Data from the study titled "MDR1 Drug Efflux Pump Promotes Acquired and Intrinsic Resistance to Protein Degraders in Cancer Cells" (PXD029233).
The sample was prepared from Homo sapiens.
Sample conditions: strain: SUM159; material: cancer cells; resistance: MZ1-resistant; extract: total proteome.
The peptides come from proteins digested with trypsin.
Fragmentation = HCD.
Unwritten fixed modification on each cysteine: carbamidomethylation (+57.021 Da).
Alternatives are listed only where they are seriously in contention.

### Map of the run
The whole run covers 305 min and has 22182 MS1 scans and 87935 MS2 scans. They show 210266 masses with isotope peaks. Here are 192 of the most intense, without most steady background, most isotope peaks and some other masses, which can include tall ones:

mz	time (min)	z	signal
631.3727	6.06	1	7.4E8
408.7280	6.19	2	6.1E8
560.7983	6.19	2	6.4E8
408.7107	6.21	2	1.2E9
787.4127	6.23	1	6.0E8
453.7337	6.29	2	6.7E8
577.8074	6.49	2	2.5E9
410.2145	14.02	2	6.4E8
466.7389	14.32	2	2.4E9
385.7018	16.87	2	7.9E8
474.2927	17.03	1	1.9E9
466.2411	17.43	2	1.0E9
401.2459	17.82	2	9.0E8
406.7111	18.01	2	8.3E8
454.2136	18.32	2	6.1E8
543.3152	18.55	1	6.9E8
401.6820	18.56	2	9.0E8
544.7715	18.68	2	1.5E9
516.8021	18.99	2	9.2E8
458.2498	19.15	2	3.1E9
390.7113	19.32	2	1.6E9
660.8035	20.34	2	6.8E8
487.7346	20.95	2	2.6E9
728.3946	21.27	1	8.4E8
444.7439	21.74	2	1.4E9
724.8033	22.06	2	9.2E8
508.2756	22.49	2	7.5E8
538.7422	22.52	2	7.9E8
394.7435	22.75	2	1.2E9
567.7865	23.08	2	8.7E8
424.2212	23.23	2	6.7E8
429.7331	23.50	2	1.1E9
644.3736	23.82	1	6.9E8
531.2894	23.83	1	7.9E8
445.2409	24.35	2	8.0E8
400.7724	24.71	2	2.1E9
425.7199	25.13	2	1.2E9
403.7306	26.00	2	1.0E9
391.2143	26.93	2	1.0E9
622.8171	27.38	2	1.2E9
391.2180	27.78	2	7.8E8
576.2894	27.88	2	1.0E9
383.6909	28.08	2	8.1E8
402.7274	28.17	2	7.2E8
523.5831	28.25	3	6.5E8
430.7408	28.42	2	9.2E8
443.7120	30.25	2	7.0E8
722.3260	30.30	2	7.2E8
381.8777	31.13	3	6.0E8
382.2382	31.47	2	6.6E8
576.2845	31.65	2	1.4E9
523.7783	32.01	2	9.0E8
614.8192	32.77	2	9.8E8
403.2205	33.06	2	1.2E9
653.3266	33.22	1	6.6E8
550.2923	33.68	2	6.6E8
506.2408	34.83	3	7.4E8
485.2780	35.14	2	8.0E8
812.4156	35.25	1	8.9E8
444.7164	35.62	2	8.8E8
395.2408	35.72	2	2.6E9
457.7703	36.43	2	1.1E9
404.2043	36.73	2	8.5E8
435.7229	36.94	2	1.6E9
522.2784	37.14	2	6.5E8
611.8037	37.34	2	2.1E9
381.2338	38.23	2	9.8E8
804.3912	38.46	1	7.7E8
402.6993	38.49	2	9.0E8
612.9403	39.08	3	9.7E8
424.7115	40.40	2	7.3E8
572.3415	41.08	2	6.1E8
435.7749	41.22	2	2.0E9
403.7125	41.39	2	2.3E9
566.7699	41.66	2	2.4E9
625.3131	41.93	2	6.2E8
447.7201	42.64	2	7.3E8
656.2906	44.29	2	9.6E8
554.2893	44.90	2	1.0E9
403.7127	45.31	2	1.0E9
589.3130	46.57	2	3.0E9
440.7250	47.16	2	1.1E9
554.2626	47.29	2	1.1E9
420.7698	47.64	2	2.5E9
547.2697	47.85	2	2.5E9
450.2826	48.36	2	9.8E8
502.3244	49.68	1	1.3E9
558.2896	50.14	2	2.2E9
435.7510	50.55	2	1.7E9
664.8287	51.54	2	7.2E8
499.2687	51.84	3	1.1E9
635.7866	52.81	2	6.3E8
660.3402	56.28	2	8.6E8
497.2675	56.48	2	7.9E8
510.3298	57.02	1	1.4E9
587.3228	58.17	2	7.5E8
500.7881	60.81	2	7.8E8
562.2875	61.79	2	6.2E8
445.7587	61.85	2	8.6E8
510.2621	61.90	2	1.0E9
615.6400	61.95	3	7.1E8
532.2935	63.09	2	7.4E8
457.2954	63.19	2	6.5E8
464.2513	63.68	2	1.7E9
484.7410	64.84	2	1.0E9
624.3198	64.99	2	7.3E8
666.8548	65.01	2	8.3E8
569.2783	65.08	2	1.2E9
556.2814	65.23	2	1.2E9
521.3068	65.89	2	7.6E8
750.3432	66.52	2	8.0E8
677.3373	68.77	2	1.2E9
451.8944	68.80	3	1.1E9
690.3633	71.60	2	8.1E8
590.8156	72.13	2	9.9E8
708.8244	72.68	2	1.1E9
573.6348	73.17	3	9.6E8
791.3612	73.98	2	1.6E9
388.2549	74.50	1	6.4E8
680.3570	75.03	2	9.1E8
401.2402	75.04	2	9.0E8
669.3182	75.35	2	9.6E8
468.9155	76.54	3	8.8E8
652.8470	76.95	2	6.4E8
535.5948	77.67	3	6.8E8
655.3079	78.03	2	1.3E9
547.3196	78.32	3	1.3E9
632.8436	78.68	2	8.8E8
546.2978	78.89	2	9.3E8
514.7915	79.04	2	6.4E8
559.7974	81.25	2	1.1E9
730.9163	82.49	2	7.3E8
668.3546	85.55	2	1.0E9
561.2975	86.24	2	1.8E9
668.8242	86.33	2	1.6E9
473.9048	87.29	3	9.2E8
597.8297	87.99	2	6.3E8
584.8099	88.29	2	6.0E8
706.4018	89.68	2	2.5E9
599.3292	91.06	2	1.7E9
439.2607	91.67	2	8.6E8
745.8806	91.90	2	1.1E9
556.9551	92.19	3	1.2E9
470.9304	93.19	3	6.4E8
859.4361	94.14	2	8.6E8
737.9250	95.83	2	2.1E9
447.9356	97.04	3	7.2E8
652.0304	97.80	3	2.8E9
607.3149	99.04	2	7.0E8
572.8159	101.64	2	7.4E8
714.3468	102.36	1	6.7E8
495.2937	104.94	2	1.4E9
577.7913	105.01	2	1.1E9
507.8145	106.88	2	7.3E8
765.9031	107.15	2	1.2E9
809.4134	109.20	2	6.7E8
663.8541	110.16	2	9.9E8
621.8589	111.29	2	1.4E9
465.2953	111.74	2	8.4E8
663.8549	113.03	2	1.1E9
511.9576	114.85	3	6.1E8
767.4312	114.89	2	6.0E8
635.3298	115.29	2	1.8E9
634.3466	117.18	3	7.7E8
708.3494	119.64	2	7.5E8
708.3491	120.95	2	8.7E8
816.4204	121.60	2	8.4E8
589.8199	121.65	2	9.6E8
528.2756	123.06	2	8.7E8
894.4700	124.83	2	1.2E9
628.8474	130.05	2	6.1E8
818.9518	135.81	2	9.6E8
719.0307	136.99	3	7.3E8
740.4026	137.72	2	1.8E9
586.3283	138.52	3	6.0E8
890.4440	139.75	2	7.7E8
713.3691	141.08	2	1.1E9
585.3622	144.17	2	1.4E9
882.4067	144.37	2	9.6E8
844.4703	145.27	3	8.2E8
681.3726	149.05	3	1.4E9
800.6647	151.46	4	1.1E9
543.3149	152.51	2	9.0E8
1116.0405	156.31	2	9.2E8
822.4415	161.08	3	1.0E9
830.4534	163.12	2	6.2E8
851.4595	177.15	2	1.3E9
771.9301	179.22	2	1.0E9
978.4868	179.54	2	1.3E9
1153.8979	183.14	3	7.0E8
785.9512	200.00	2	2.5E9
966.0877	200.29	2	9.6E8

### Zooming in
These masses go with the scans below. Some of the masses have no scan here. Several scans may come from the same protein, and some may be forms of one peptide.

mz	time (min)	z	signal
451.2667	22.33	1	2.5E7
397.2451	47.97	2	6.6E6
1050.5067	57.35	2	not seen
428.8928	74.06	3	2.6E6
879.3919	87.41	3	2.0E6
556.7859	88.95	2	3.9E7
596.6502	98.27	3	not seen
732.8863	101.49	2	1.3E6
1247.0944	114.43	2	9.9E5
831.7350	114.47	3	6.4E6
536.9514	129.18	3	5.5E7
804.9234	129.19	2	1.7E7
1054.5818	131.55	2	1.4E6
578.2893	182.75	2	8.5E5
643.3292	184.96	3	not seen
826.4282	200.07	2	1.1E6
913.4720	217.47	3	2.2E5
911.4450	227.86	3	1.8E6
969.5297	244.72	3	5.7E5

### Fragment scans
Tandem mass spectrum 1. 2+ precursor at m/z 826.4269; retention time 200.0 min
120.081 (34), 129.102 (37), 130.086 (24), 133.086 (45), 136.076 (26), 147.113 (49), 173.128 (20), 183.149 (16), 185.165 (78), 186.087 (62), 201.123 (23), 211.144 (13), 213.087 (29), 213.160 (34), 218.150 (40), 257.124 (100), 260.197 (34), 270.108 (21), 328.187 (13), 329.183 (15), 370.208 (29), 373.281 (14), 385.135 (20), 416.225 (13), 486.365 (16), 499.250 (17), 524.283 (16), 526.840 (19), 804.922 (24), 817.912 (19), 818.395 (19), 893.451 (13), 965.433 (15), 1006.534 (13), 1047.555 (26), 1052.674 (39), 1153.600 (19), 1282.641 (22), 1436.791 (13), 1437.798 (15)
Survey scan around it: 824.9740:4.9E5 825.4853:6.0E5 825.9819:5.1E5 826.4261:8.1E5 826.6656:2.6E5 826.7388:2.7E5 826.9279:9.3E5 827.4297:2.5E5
Assignments:
| m/z | ion |
|---|---|
| 147.11 | y(1) +K |
| 218.15 | y(2) +A |
| 893.45 | y(7) |
| 1006.53 | y(8) +L |
| 1153.60 | y(9) +F |
| 1282.64 | y(10) +E |
| 186.09 | b(2) +(carb)-AA |
| 257.12 | b(3) +A |
| 370.21 | b(4) +L |
| 499.25 | b(5) +E |
| 129.10 | y(1)-18 |
| 130.09 | y(1)-17 |
| 201.12 | y(2)-17 |
| 329.18 | y(3)-18 |
| 817.91 | p-17^2 |
| 120.08 | imm. F |
Match: (carb)-AAALEFLNRFEEAK 90%
Source protein: Stress-induced-phosphoprotein 1 (STIP1, P31948)

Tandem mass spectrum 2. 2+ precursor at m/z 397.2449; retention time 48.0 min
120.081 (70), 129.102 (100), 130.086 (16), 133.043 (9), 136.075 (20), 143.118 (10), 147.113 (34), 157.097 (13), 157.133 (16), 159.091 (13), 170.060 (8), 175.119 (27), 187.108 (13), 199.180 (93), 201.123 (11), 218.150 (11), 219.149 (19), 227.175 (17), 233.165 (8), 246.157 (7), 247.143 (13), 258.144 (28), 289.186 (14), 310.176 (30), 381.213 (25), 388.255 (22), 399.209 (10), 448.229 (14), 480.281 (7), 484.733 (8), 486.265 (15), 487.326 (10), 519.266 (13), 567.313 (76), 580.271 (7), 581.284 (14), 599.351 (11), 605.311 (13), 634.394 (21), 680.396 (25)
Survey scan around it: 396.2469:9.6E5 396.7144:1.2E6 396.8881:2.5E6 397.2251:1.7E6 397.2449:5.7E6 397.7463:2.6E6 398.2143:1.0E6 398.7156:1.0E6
Assignments:
| m/z | ion |
|---|---|
| 147.11 | y(1) +K |
| 480.28 | y(4) +LYG |
| 567.31 | y(5) +S |
| 680.40 | y(6) +L |
| 227.18 | b(2) +LL |
| 129.10 | y(1)-18 |
| 130.09 | y(1)-17 |
| 187.11 | y(2)-17 |
| 199.18 | a(2) |
| 136.08 | imm. Y |
Match: LLSLYGK 95%
Source protein: Isoform 4 of Carnitine O-palmitoyltransferase 1, muscle isoform (CPT1B, Q92523-4)
Probable second peptide in the scan: GVFVVAAK (2+), giving b(2) 157.10, y(2) 218.15, y(3) 289.19, y(4) 388.26, y(5) 487.33, y(6) 634.39

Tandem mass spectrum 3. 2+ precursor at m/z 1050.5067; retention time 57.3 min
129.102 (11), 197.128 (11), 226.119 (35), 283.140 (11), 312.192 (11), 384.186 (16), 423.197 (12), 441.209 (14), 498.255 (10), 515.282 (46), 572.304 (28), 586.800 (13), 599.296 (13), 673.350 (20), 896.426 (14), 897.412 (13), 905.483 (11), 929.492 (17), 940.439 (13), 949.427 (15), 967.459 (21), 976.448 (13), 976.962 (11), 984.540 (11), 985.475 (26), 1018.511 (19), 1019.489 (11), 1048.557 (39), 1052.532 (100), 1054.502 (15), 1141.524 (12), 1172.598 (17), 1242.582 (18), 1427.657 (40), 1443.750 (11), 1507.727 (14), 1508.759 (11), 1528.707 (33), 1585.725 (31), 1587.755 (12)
Assignments:
| m/z | ion |
|---|---|
| 515.28 | y(5) |
| 572.30 | y(6) +G |
| 673.35 | y(7) +T |
| 498.26 | b(4) |
| 599.30 | b(5) +T |
| 896.43 | b(8) +PAE |
| 967.46 | b(9) +A |
| 1054.50 | b(10) +S |
| 1141.52 | b(11) +S |
| 1242.58 | b(12) +T |
| 1427.66 | b(14) +GQ |
| 1528.71 | b(15) +T |
| 1585.73 | b(16) +G |
| 949.43 | b(19)^2 +PQS |
| 897.41 | b(18)-17^2 |
| 940.44 | b(19)-18^2 |
| 976.45 | b(20)-17^2 |
| 1018.51 | p-64^2 |
| 226.12 | int. PQ |
| 283.14 | int. GPQ |
| 384.19 | int. QTGP |
Match: M(ox)PPRTPAEASSTGQTGPQSAL 99%
Source protein: Small ribosomal subunit protein mS40 (MRPS18B, Q9Y676)

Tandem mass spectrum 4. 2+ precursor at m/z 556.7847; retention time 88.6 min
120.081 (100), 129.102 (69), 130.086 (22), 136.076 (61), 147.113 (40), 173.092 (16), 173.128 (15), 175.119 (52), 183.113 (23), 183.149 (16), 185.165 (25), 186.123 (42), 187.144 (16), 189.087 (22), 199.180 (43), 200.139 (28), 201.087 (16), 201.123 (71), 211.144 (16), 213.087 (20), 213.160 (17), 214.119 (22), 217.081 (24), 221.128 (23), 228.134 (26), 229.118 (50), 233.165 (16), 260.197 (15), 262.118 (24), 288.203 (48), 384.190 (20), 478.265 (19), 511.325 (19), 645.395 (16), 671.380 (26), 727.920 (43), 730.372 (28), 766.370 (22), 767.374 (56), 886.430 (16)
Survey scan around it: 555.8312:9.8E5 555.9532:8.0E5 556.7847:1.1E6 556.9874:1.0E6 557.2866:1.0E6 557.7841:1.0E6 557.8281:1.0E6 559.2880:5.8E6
Assignments:
| m/z | ion |
|---|---|
| 147.11 | y(1) +K |
| 201.09 | b(2) +AE |
| 129.10 | y(1)-18 |
| 130.09 | y(1)-17 |
| 200.14 | y(2)-18 |
| 201.12 | y(2)-17 |
| 173.09 | a(2) |
| 120.08 | imm. F |
Match: AEEVATFFAK 60%
Source protein: DNA topoisomerase 1 (TOP1, P11387), if the peptide is right

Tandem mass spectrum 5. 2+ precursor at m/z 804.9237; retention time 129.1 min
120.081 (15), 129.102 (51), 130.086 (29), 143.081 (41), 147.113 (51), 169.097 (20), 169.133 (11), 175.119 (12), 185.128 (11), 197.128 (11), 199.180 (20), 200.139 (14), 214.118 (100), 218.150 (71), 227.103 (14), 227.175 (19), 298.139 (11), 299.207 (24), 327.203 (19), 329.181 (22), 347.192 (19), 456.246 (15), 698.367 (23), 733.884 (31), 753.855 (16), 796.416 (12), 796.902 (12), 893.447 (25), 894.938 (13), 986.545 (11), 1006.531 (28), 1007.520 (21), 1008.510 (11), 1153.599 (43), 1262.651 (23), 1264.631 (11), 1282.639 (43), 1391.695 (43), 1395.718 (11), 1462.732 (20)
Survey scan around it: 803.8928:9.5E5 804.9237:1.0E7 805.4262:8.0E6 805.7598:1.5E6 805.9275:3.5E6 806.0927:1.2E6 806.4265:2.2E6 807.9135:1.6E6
Relative to scan 1, the neutral mass is about 43.01 Da lighter. The peaks in common include that scan's y(1), y(2), y(7), y(8), y(9) and y(10). Moved by the same mass: scan 1's b(2) to 143.08, b(3) to 214.12, b(4) to 327.20, b(5) to 456.25.
Assignments:
| m/z | ion |
|---|---|
| 147.11 | y(1) +K |
| 218.15 | y(2) +A |
| 347.19 | y(3) +E |
| 893.45 | y(7) |
| 1006.53 | y(8) +L |
| 1153.60 | y(9) +F |
| 1282.64 | y(10) +E |
| 1395.72 | y(11) +L |
| 698.37 | y(11)^2 |
| 733.88 | y(12)^2 +A |
| 143.08 | b(2) +AA |
| 214.12 | b(3) +A |
| 327.20 | b(4) +L |
| 456.25 | b(5) +E |
| 986.55 | b(9) |
| 1262.65 | b(11) +FE |
| 1391.70 | b(12) +E |
| 1462.73 | b(13) +A |
| 129.10 | y(1)-18 |
| 130.09 | y(1)-17 |
| 200.14 | y(2)-18 |
| 329.18 | y(3)-18 |
| 1264.63 | y(10)-18 |
| 299.21 | a(4) |
| 796.42 | p-17^2 |
| 185.13 | int. AL |
| 120.08 | imm. F |
Match: AAALEFLNRFEEAK 99%
Source protein: Stress-induced-phosphoprotein 1 (STIP1, P31948)

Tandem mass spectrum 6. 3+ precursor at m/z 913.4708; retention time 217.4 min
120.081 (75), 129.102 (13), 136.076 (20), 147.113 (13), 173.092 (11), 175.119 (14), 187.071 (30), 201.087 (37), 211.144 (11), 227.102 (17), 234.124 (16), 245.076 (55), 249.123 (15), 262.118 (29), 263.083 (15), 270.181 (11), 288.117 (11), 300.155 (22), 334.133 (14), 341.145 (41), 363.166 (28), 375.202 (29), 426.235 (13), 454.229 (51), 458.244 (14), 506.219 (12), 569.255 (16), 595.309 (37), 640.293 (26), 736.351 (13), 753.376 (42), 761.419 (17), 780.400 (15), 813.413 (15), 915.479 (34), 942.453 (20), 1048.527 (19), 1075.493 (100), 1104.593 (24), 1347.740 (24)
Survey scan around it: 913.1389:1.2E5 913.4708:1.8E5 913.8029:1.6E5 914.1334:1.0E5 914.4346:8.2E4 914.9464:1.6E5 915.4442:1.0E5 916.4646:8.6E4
Assignments:
| m/z | ion |
|---|---|
| 147.11 | y(1) +K |
| 915.48 | y(8) |
| 458.24 | y(8)^2 |
| 262.12 | b(2) +NF |
| 375.20 | b(3) +I |
| 129.10 | y(1)-18 |
| 234.12 | a(2) |
| 270.18 | int. GLV |
| 569.26 | int. PEVEN |
| 120.08 | imm. F |
Match: NFIPFM(ox)NSLGLVTSNGLPEVENLSK picked at isotope +2 30% / NFIPFM(ox)NSLGLVTSN(deam)GLPEVENLSK picked at isotope +1 20% / NFIPFM(ox)N(deam)SLGLVTSNGLPEVENLSK picked at isotope +1 5%
Either deamidation, or the instrument picked a heavier isotope.
Source protein: Retinoblastoma-associated protein (RB1, P06400), if the peptide is right

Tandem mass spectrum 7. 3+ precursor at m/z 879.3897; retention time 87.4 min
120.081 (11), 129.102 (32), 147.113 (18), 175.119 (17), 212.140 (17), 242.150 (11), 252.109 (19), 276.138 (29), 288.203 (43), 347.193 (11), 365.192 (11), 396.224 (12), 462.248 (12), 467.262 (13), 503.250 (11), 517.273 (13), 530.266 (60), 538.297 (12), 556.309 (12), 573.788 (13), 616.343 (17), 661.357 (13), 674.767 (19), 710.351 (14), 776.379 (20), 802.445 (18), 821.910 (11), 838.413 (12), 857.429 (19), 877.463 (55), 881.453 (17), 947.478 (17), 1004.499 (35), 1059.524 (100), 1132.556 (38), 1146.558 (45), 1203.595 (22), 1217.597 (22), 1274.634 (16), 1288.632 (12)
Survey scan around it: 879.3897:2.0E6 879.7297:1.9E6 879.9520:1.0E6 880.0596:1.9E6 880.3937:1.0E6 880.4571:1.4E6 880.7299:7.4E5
Assignments:
| m/z | ion |
|---|---|
| 175.12 | y(1) +R |
| 288.20 | y(2) +L |
| 517.27 | y(4) +ND |
| 616.34 | y(5) +V |
| 802.45 | y(7) +SV |
| 1059.52 | y(9) +PC |
| 530.27 | y(9)^2 |
| 1146.56 | y(10) +S |
| 573.79 | y(10)^2 |
| 1217.60 | y(11) +A |
| 1288.63 | y(12) +A |
| 276.14 | b(2) +M(ox)K |
| 674.77 | b(13)^2 |
| 212.14 | b(2)-64 |
Match: M(ox)KPPAACAGDM(ox)ADAASPCSVVNDLR 90%
Source protein: Thimet oligopeptidase (THOP1, P52888)
Probable second peptide in the scan: VAAATAAAGAGPAM(ox)AVWTR (2+), giving b(3) 242.15, y(3) 462.25, b(7) 556.31, y(8) 947.48, y(9) 1004.50, y(11) 1132.56, y(12) 1203.60, y(13) 1274.63

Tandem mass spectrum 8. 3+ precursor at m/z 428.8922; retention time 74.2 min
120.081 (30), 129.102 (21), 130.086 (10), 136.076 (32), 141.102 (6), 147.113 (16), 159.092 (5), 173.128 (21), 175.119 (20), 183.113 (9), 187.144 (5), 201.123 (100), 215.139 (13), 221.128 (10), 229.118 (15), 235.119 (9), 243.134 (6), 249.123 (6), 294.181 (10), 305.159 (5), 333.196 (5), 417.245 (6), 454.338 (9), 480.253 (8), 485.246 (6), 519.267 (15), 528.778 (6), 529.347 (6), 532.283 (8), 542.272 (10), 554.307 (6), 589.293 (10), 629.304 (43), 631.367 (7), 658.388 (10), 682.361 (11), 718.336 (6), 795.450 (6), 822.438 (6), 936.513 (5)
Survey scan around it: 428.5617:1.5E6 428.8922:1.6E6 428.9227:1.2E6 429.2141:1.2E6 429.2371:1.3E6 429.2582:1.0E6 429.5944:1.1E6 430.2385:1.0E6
Assignments:
| m/z | ion |
|---|---|
| 147.11 | y(1) +K |
| 294.18 | y(2) +F |
| 822.44 | y(7) |
| 480.25 | y(8)^2 +H |
| 528.78 | y(9)^2 +P |
| 229.12 | b(2) +DL |
| 129.10 | y(1)-18 |
| 130.09 | y(1)-17 |
| 201.12 | a(2) |
| 120.08 | imm. F |
Match: DLPHAVQETFK 99%
Source protein: Retinoblastoma-associated protein (RB1, P06400)
Probable second peptide in the scan: KLVIIEGDLER (3+), giving y(1) 175.12, y(3) 417.25, b(4) 454.34, y(5) 589.29, y(6) 718.34

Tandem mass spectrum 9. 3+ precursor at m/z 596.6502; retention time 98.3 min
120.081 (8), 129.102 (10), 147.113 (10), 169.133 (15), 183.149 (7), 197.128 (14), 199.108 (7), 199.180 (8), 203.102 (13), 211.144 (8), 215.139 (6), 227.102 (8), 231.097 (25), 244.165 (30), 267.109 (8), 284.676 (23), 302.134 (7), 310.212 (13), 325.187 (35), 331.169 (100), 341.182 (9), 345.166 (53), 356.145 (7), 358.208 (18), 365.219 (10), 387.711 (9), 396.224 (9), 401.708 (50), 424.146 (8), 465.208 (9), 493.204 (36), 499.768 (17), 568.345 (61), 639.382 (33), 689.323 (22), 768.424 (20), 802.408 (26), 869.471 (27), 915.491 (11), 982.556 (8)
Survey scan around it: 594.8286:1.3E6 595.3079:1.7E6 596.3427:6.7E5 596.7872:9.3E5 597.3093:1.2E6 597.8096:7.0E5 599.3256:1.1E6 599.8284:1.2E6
Assignments:
| m/z | ion |
|---|---|
| 147.11 | y(1) +K |
| 244.17 | y(2) +P |
| 358.21 | y(3) +N |
| 227.10 | b(2) +PE |
| 356.15 | b(3) +E |
| 493.20 | b(4) +H |
| 689.32 | b(6) +PV |
| 345.17 | b(6)^2 |
| 802.41 | b(7) +L |
| 401.71 | b(7)^2 |
| 915.49 | b(8) +L |
| 129.10 | y(1)-18 |
| 341.18 | y(3)-17 |
| 639.38 | y(12)-18^2 |
| 499.77 | b(9)-18^2 |
| 199.11 | a(2) |
| 465.21 | a(4) |
| 169.13 | int. PV-28 |
| 197.13 | int. PV |
| 203.10 | int. TE-28 |
| 215.14 | int. LT |
| 231.10 | int. TE |
| 267.11 | int. EH |
| 302.13 | int. TEA |
| 310.21 | int. PVL |
| 325.19 | int. LNP |
Match: PEEHPVLLTEATLNPK 90%
Source protein: POTE ankyrin domain family member F (POTEF, A5A3E0)

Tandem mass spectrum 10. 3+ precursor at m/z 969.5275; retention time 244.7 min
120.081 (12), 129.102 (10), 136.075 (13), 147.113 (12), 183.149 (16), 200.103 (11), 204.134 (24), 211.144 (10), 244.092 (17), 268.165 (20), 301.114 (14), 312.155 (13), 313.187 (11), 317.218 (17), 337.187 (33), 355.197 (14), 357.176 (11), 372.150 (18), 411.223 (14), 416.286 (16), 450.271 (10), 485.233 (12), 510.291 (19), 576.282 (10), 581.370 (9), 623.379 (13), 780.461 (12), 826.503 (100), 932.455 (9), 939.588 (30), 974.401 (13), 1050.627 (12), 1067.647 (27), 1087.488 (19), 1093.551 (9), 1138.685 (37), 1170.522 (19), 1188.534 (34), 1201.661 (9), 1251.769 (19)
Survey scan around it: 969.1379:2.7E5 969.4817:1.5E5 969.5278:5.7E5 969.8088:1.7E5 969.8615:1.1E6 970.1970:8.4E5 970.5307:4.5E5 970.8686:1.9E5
Assignments:
| m/z | ion |
|---|---|
| 147.11 | y(1) +K |
| 204.13 | y(2) +G |
| 317.22 | y(3) +I |
| 416.29 | y(4) +V |
| 826.50 | y(8) |
| 939.59 | y(9) +L |
| 1067.65 | y(10) +Q |
| 1138.69 | y(11) +A |
| 1251.77 | y(12) +L |
| 244.09 | b(2) +DQ |
| 301.11 | b(3) +G |
| 372.15 | b(4) +A |
| 485.23 | b(5) +L |
| 974.40 | b(10) |
| 1087.49 | b(11) +L |
| 1188.53 | b(12) +T |
| 129.10 | y(1)-18 |
| 1050.63 | y(10)-17 |
| 1170.52 | b(12)-18 |
| 183.15 | int. PI-28 |
| 200.10 | int. AQ |
| 211.14 | int. PI |
| 268.17 | int. PIG |
| 312.16 | int. PVD |
| 313.19 | int. LAQ |
| 355.20 | int. PIGS |
| 357.18 | int. GALD |
| 411.22 | int. PVDV |
| 510.29 | int. PVDVV |
| 623.38 | int. PVDVVI |
Match: DQGALDSSEALTPIGSLLAQLPVDVVIGK 99%
Source protein: Probable ATP-dependent RNA helicase DHX34 (DHX34, Q14147)

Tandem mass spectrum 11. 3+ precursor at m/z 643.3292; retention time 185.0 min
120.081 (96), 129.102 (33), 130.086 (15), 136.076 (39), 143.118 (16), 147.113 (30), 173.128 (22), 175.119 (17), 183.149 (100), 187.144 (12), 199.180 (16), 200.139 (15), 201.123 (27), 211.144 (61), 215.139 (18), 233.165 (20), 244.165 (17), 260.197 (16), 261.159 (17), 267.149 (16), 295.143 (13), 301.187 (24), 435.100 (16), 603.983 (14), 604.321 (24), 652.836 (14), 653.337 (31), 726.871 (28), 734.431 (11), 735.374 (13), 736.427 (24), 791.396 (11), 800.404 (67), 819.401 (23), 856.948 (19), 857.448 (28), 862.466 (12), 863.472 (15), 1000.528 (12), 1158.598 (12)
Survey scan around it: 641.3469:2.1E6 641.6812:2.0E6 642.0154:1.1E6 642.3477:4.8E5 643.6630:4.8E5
Assignments:
| m/z | ion |
|---|---|
| 147.11 | y(1) +K |
| 819.40 | y(7) |
| 201.12 | b(2) +VT |
| 129.10 | y(1)-18 |
| 130.09 | y(1)-17 |
| 173.13 | a(2) |
Match: VTIDPENNLISIWNN(deam)GK 40% / VTIDPENNLISIWN(deam)NGK 5%
The doubt is over which residue is modified.
Source protein: DNA topoisomerase 2-alpha (TOP2A, P11388), if the peptide is right

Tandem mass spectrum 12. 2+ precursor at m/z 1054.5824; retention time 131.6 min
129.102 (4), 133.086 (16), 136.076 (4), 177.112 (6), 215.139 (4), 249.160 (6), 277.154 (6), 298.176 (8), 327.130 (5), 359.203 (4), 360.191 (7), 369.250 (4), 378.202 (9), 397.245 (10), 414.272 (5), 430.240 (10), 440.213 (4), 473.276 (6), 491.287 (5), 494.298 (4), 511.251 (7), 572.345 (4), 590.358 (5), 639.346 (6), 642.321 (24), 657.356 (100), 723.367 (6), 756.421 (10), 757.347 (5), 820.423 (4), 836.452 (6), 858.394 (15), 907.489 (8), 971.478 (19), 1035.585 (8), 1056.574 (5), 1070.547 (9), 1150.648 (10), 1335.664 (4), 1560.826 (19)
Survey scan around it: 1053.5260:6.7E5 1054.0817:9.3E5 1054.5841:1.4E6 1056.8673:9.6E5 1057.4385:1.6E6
Assignments:
| m/z | ion |
|---|---|
| 907.49 | y(8) |
| 1070.55 | y(9) +Y |
| 1035.59 | b(9) |
| 1560.83 | b(13) |
| 129.10 | y(1)-18 |
| 136.08 | imm. Y |
Match: LLSSRHPMLYSFQTSLPK picked at isotope +3 60%
Source protein: Isoform 4 of Carnitine O-palmitoyltransferase 1, muscle isoform (CPT1B, Q92523-4) (or a close relative), if the peptide is right

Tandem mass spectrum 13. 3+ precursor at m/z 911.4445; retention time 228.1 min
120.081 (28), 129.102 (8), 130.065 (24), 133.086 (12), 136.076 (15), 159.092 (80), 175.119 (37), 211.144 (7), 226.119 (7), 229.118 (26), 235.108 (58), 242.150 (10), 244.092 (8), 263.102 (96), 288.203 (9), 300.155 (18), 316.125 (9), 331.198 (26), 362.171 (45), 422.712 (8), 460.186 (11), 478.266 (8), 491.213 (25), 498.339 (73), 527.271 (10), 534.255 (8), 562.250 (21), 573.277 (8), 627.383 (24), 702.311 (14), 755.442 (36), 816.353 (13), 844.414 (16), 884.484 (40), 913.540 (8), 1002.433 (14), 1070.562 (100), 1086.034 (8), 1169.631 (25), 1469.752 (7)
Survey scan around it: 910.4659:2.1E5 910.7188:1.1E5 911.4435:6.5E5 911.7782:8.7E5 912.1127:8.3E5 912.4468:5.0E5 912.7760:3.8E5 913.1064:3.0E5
Assignments:
| m/z | ion |
|---|---|
| 175.12 | y(1) +R |
| 288.20 | y(2) +L |
| 498.34 | y(4) +PL |
| 627.38 | y(5) +E |
| 755.44 | y(6) +Q |
| 884.48 | y(7) +E |
| 1070.56 | y(8) +W |
| 1169.63 | y(9) +V |
| 1469.75 | y(11) +NW |
| 1086.03 | y(17)^2 |
| 263.10 | b(2) +DF |
| 362.17 | b(3) +V |
| 491.21 | b(4) +E |
| 562.25 | b(5) +A |
| 527.27 | y(8)-17^2 |
| 235.11 | a(2) |
| 534.26 | a(5) |
| 211.14 | int. PL |
| 229.12 | int. VE |
| 244.09 | int. EN |
| 300.16 | int. VEA |
| 460.19 | int. PSQM(ox) |
| 702.31 | int. PSQM(ox)LE |
| 120.08 | imm. F |
| 159.09 | imm. W |
Match: DFVEAPSQM(ox)LENWVWEQEPLLR 99%
Source protein: Thimet oligopeptidase (THOP1, P52888)

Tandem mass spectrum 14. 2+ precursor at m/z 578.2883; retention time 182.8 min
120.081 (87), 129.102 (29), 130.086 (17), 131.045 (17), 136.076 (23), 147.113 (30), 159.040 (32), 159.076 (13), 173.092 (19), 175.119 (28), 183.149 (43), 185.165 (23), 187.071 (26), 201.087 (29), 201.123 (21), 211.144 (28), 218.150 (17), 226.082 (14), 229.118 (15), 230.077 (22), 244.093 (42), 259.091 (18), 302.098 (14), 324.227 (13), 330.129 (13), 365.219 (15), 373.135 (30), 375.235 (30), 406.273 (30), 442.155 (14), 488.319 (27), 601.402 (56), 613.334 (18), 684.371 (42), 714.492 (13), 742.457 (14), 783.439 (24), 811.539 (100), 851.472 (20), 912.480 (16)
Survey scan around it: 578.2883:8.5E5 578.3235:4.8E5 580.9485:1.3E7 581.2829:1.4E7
Assignments:
| m/z | ion |
|---|---|
| 147.11 | y(1) +K |
| 218.15 | y(2) +A |
| 365.22 | y(3) +F |
| 613.33 | y(5) +TF |
| 684.37 | y(6) +A |
| 783.44 | y(7) +V |
| 912.48 | y(8) +E |
| 244.09 | b(2) +(carb)-AE |
| 373.14 | b(3) +E |
| 129.10 | y(1)-18 |
| 130.09 | y(1)-17 |
| 201.12 | y(2)-17 |
| 226.08 | b(2)-18 |
| 120.08 | imm. F |
Match: (carb)-AEEVATFFAK 80%
Source protein: DNA topoisomerase 1 (TOP1, P11387), if the peptide is right

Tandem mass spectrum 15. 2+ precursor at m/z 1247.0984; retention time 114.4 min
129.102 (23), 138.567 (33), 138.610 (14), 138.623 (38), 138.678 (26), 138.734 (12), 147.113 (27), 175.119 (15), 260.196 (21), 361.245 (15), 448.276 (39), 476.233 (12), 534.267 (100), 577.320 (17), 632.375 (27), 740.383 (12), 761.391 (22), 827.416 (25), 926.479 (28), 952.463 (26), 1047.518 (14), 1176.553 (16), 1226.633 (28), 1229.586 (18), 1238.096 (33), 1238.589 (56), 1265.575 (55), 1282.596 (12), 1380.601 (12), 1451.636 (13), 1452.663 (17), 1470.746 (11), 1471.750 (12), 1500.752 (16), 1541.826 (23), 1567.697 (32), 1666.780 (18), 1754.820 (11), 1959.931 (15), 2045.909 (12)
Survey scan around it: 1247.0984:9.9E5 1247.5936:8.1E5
Assignments:
| m/z | ion |
|---|---|
| 147.11 | y(1) +K |
| 260.20 | y(2) +L |
| 361.25 | y(3) +T |
| 448.28 | y(4) +S |
| 577.32 | y(5) +E |
| 740.38 | y(6) +Y |
| 827.42 | y(7) +S |
| 926.48 | y(8) +V |
| 1959.93 | y(17) |
| 534.27 | b(4) |
| 761.39 | b(6) +QV |
| 1047.52 | b(9) +GTQ |
| 1176.55 | b(10) +E |
| 1452.66 | b(12) +FE |
| 1567.70 | b(13) +D |
| 1666.78 | b(14) +V |
| 2045.91 | b(17) +SYE |
| 129.10 | y(1)-18 |
| 1238.10 | p-18^2 |
| 1238.59 | p-17^2 |
Match: RVYDQVGTQEFEDVSYESTLK 99%
Source protein: Thimet oligopeptidase (THOP1, P52888)

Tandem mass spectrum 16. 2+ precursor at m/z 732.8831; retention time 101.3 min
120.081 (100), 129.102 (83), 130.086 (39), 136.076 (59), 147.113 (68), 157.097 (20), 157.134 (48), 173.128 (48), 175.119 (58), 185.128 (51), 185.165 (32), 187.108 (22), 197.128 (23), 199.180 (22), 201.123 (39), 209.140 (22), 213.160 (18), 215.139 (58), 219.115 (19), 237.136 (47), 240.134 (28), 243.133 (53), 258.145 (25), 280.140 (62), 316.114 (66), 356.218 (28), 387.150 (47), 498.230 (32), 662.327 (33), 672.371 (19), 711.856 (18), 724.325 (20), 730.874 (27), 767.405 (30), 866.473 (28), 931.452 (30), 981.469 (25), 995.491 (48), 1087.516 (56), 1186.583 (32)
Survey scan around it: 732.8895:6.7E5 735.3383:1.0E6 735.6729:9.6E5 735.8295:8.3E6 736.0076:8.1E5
Assignments:
| m/z | ion |
|---|---|
| 175.12 | y(1) +R |
| 767.41 | y(6) |
| 866.47 | y(7) +V |
| 185.13 | b(2) +AL |
| 157.13 | a(2) |
| 136.08 | imm. Y |
Match: ALADVEVTYTVQR 90%
Source protein: Thimet oligopeptidase (THOP1, P52888)

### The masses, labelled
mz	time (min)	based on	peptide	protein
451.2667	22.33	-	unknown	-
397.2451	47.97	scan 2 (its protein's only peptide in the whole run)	LLSLYGK	CPT1B (rests on one peptide)
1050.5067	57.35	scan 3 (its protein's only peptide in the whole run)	M(ox)PPRTPAEASSTGQTGPQSAL	MRPS18B (rests on one peptide)
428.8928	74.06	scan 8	DLPHAVQETFK	RB1
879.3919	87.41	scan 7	M(ox)KPPAACAGDM(ox)ADAASPCSVVNDLR	THOP1
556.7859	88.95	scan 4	AEEVATFFAK (uncertain)	TOP1, if the peptide is right
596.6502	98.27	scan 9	PEEHPVLLTEATLNPK	POTEF
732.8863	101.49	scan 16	ALADVEVTYTVQR	THOP1
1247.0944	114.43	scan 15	RVYDQVGTQEFEDVSYESTLK	THOP1
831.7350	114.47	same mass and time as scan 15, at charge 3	RVYDQVGTQEFEDVSYESTLK	THOP1
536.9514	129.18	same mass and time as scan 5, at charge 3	AAALEFLNRFEEAK	STIP1
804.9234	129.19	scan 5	AAALEFLNRFEEAK	STIP1
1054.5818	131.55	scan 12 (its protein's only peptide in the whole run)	LLSSRHPMLYSFQTSLPK picked at isotope +3 (uncertain)	CPT1B (or a close relative), if the peptide is right (rests on one peptide)
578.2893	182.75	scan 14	(carb)-AEEVATFFAK (uncertain)	TOP1, if the peptide is right
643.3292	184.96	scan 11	VTIDPENNLISIWNN(deam)GK (only a guess)	TOP2A, if the peptide is right
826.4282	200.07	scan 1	(carb)-AAALEFLNRFEEAK	STIP1
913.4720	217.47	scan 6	NFIPFM(ox)NSLGLVTSNGLPEVENLSK picked at isotope +2 (only a guess)	RB1, if the peptide is right
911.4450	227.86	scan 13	DFVEAPSQM(ox)LENWVWEQEPLLR	THOP1
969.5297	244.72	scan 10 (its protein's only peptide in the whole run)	DQGALDSSEALTPIGSLLAQLPVDVVIGK	DHX34 (rests on one peptide)

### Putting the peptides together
- Scans 7, 13, 15 and 16: 4 peptides of Thimet oligopeptidase (THOP1, P52888). These scans cover residues 1-25, 46-79 and 499-520 of its 689 residues.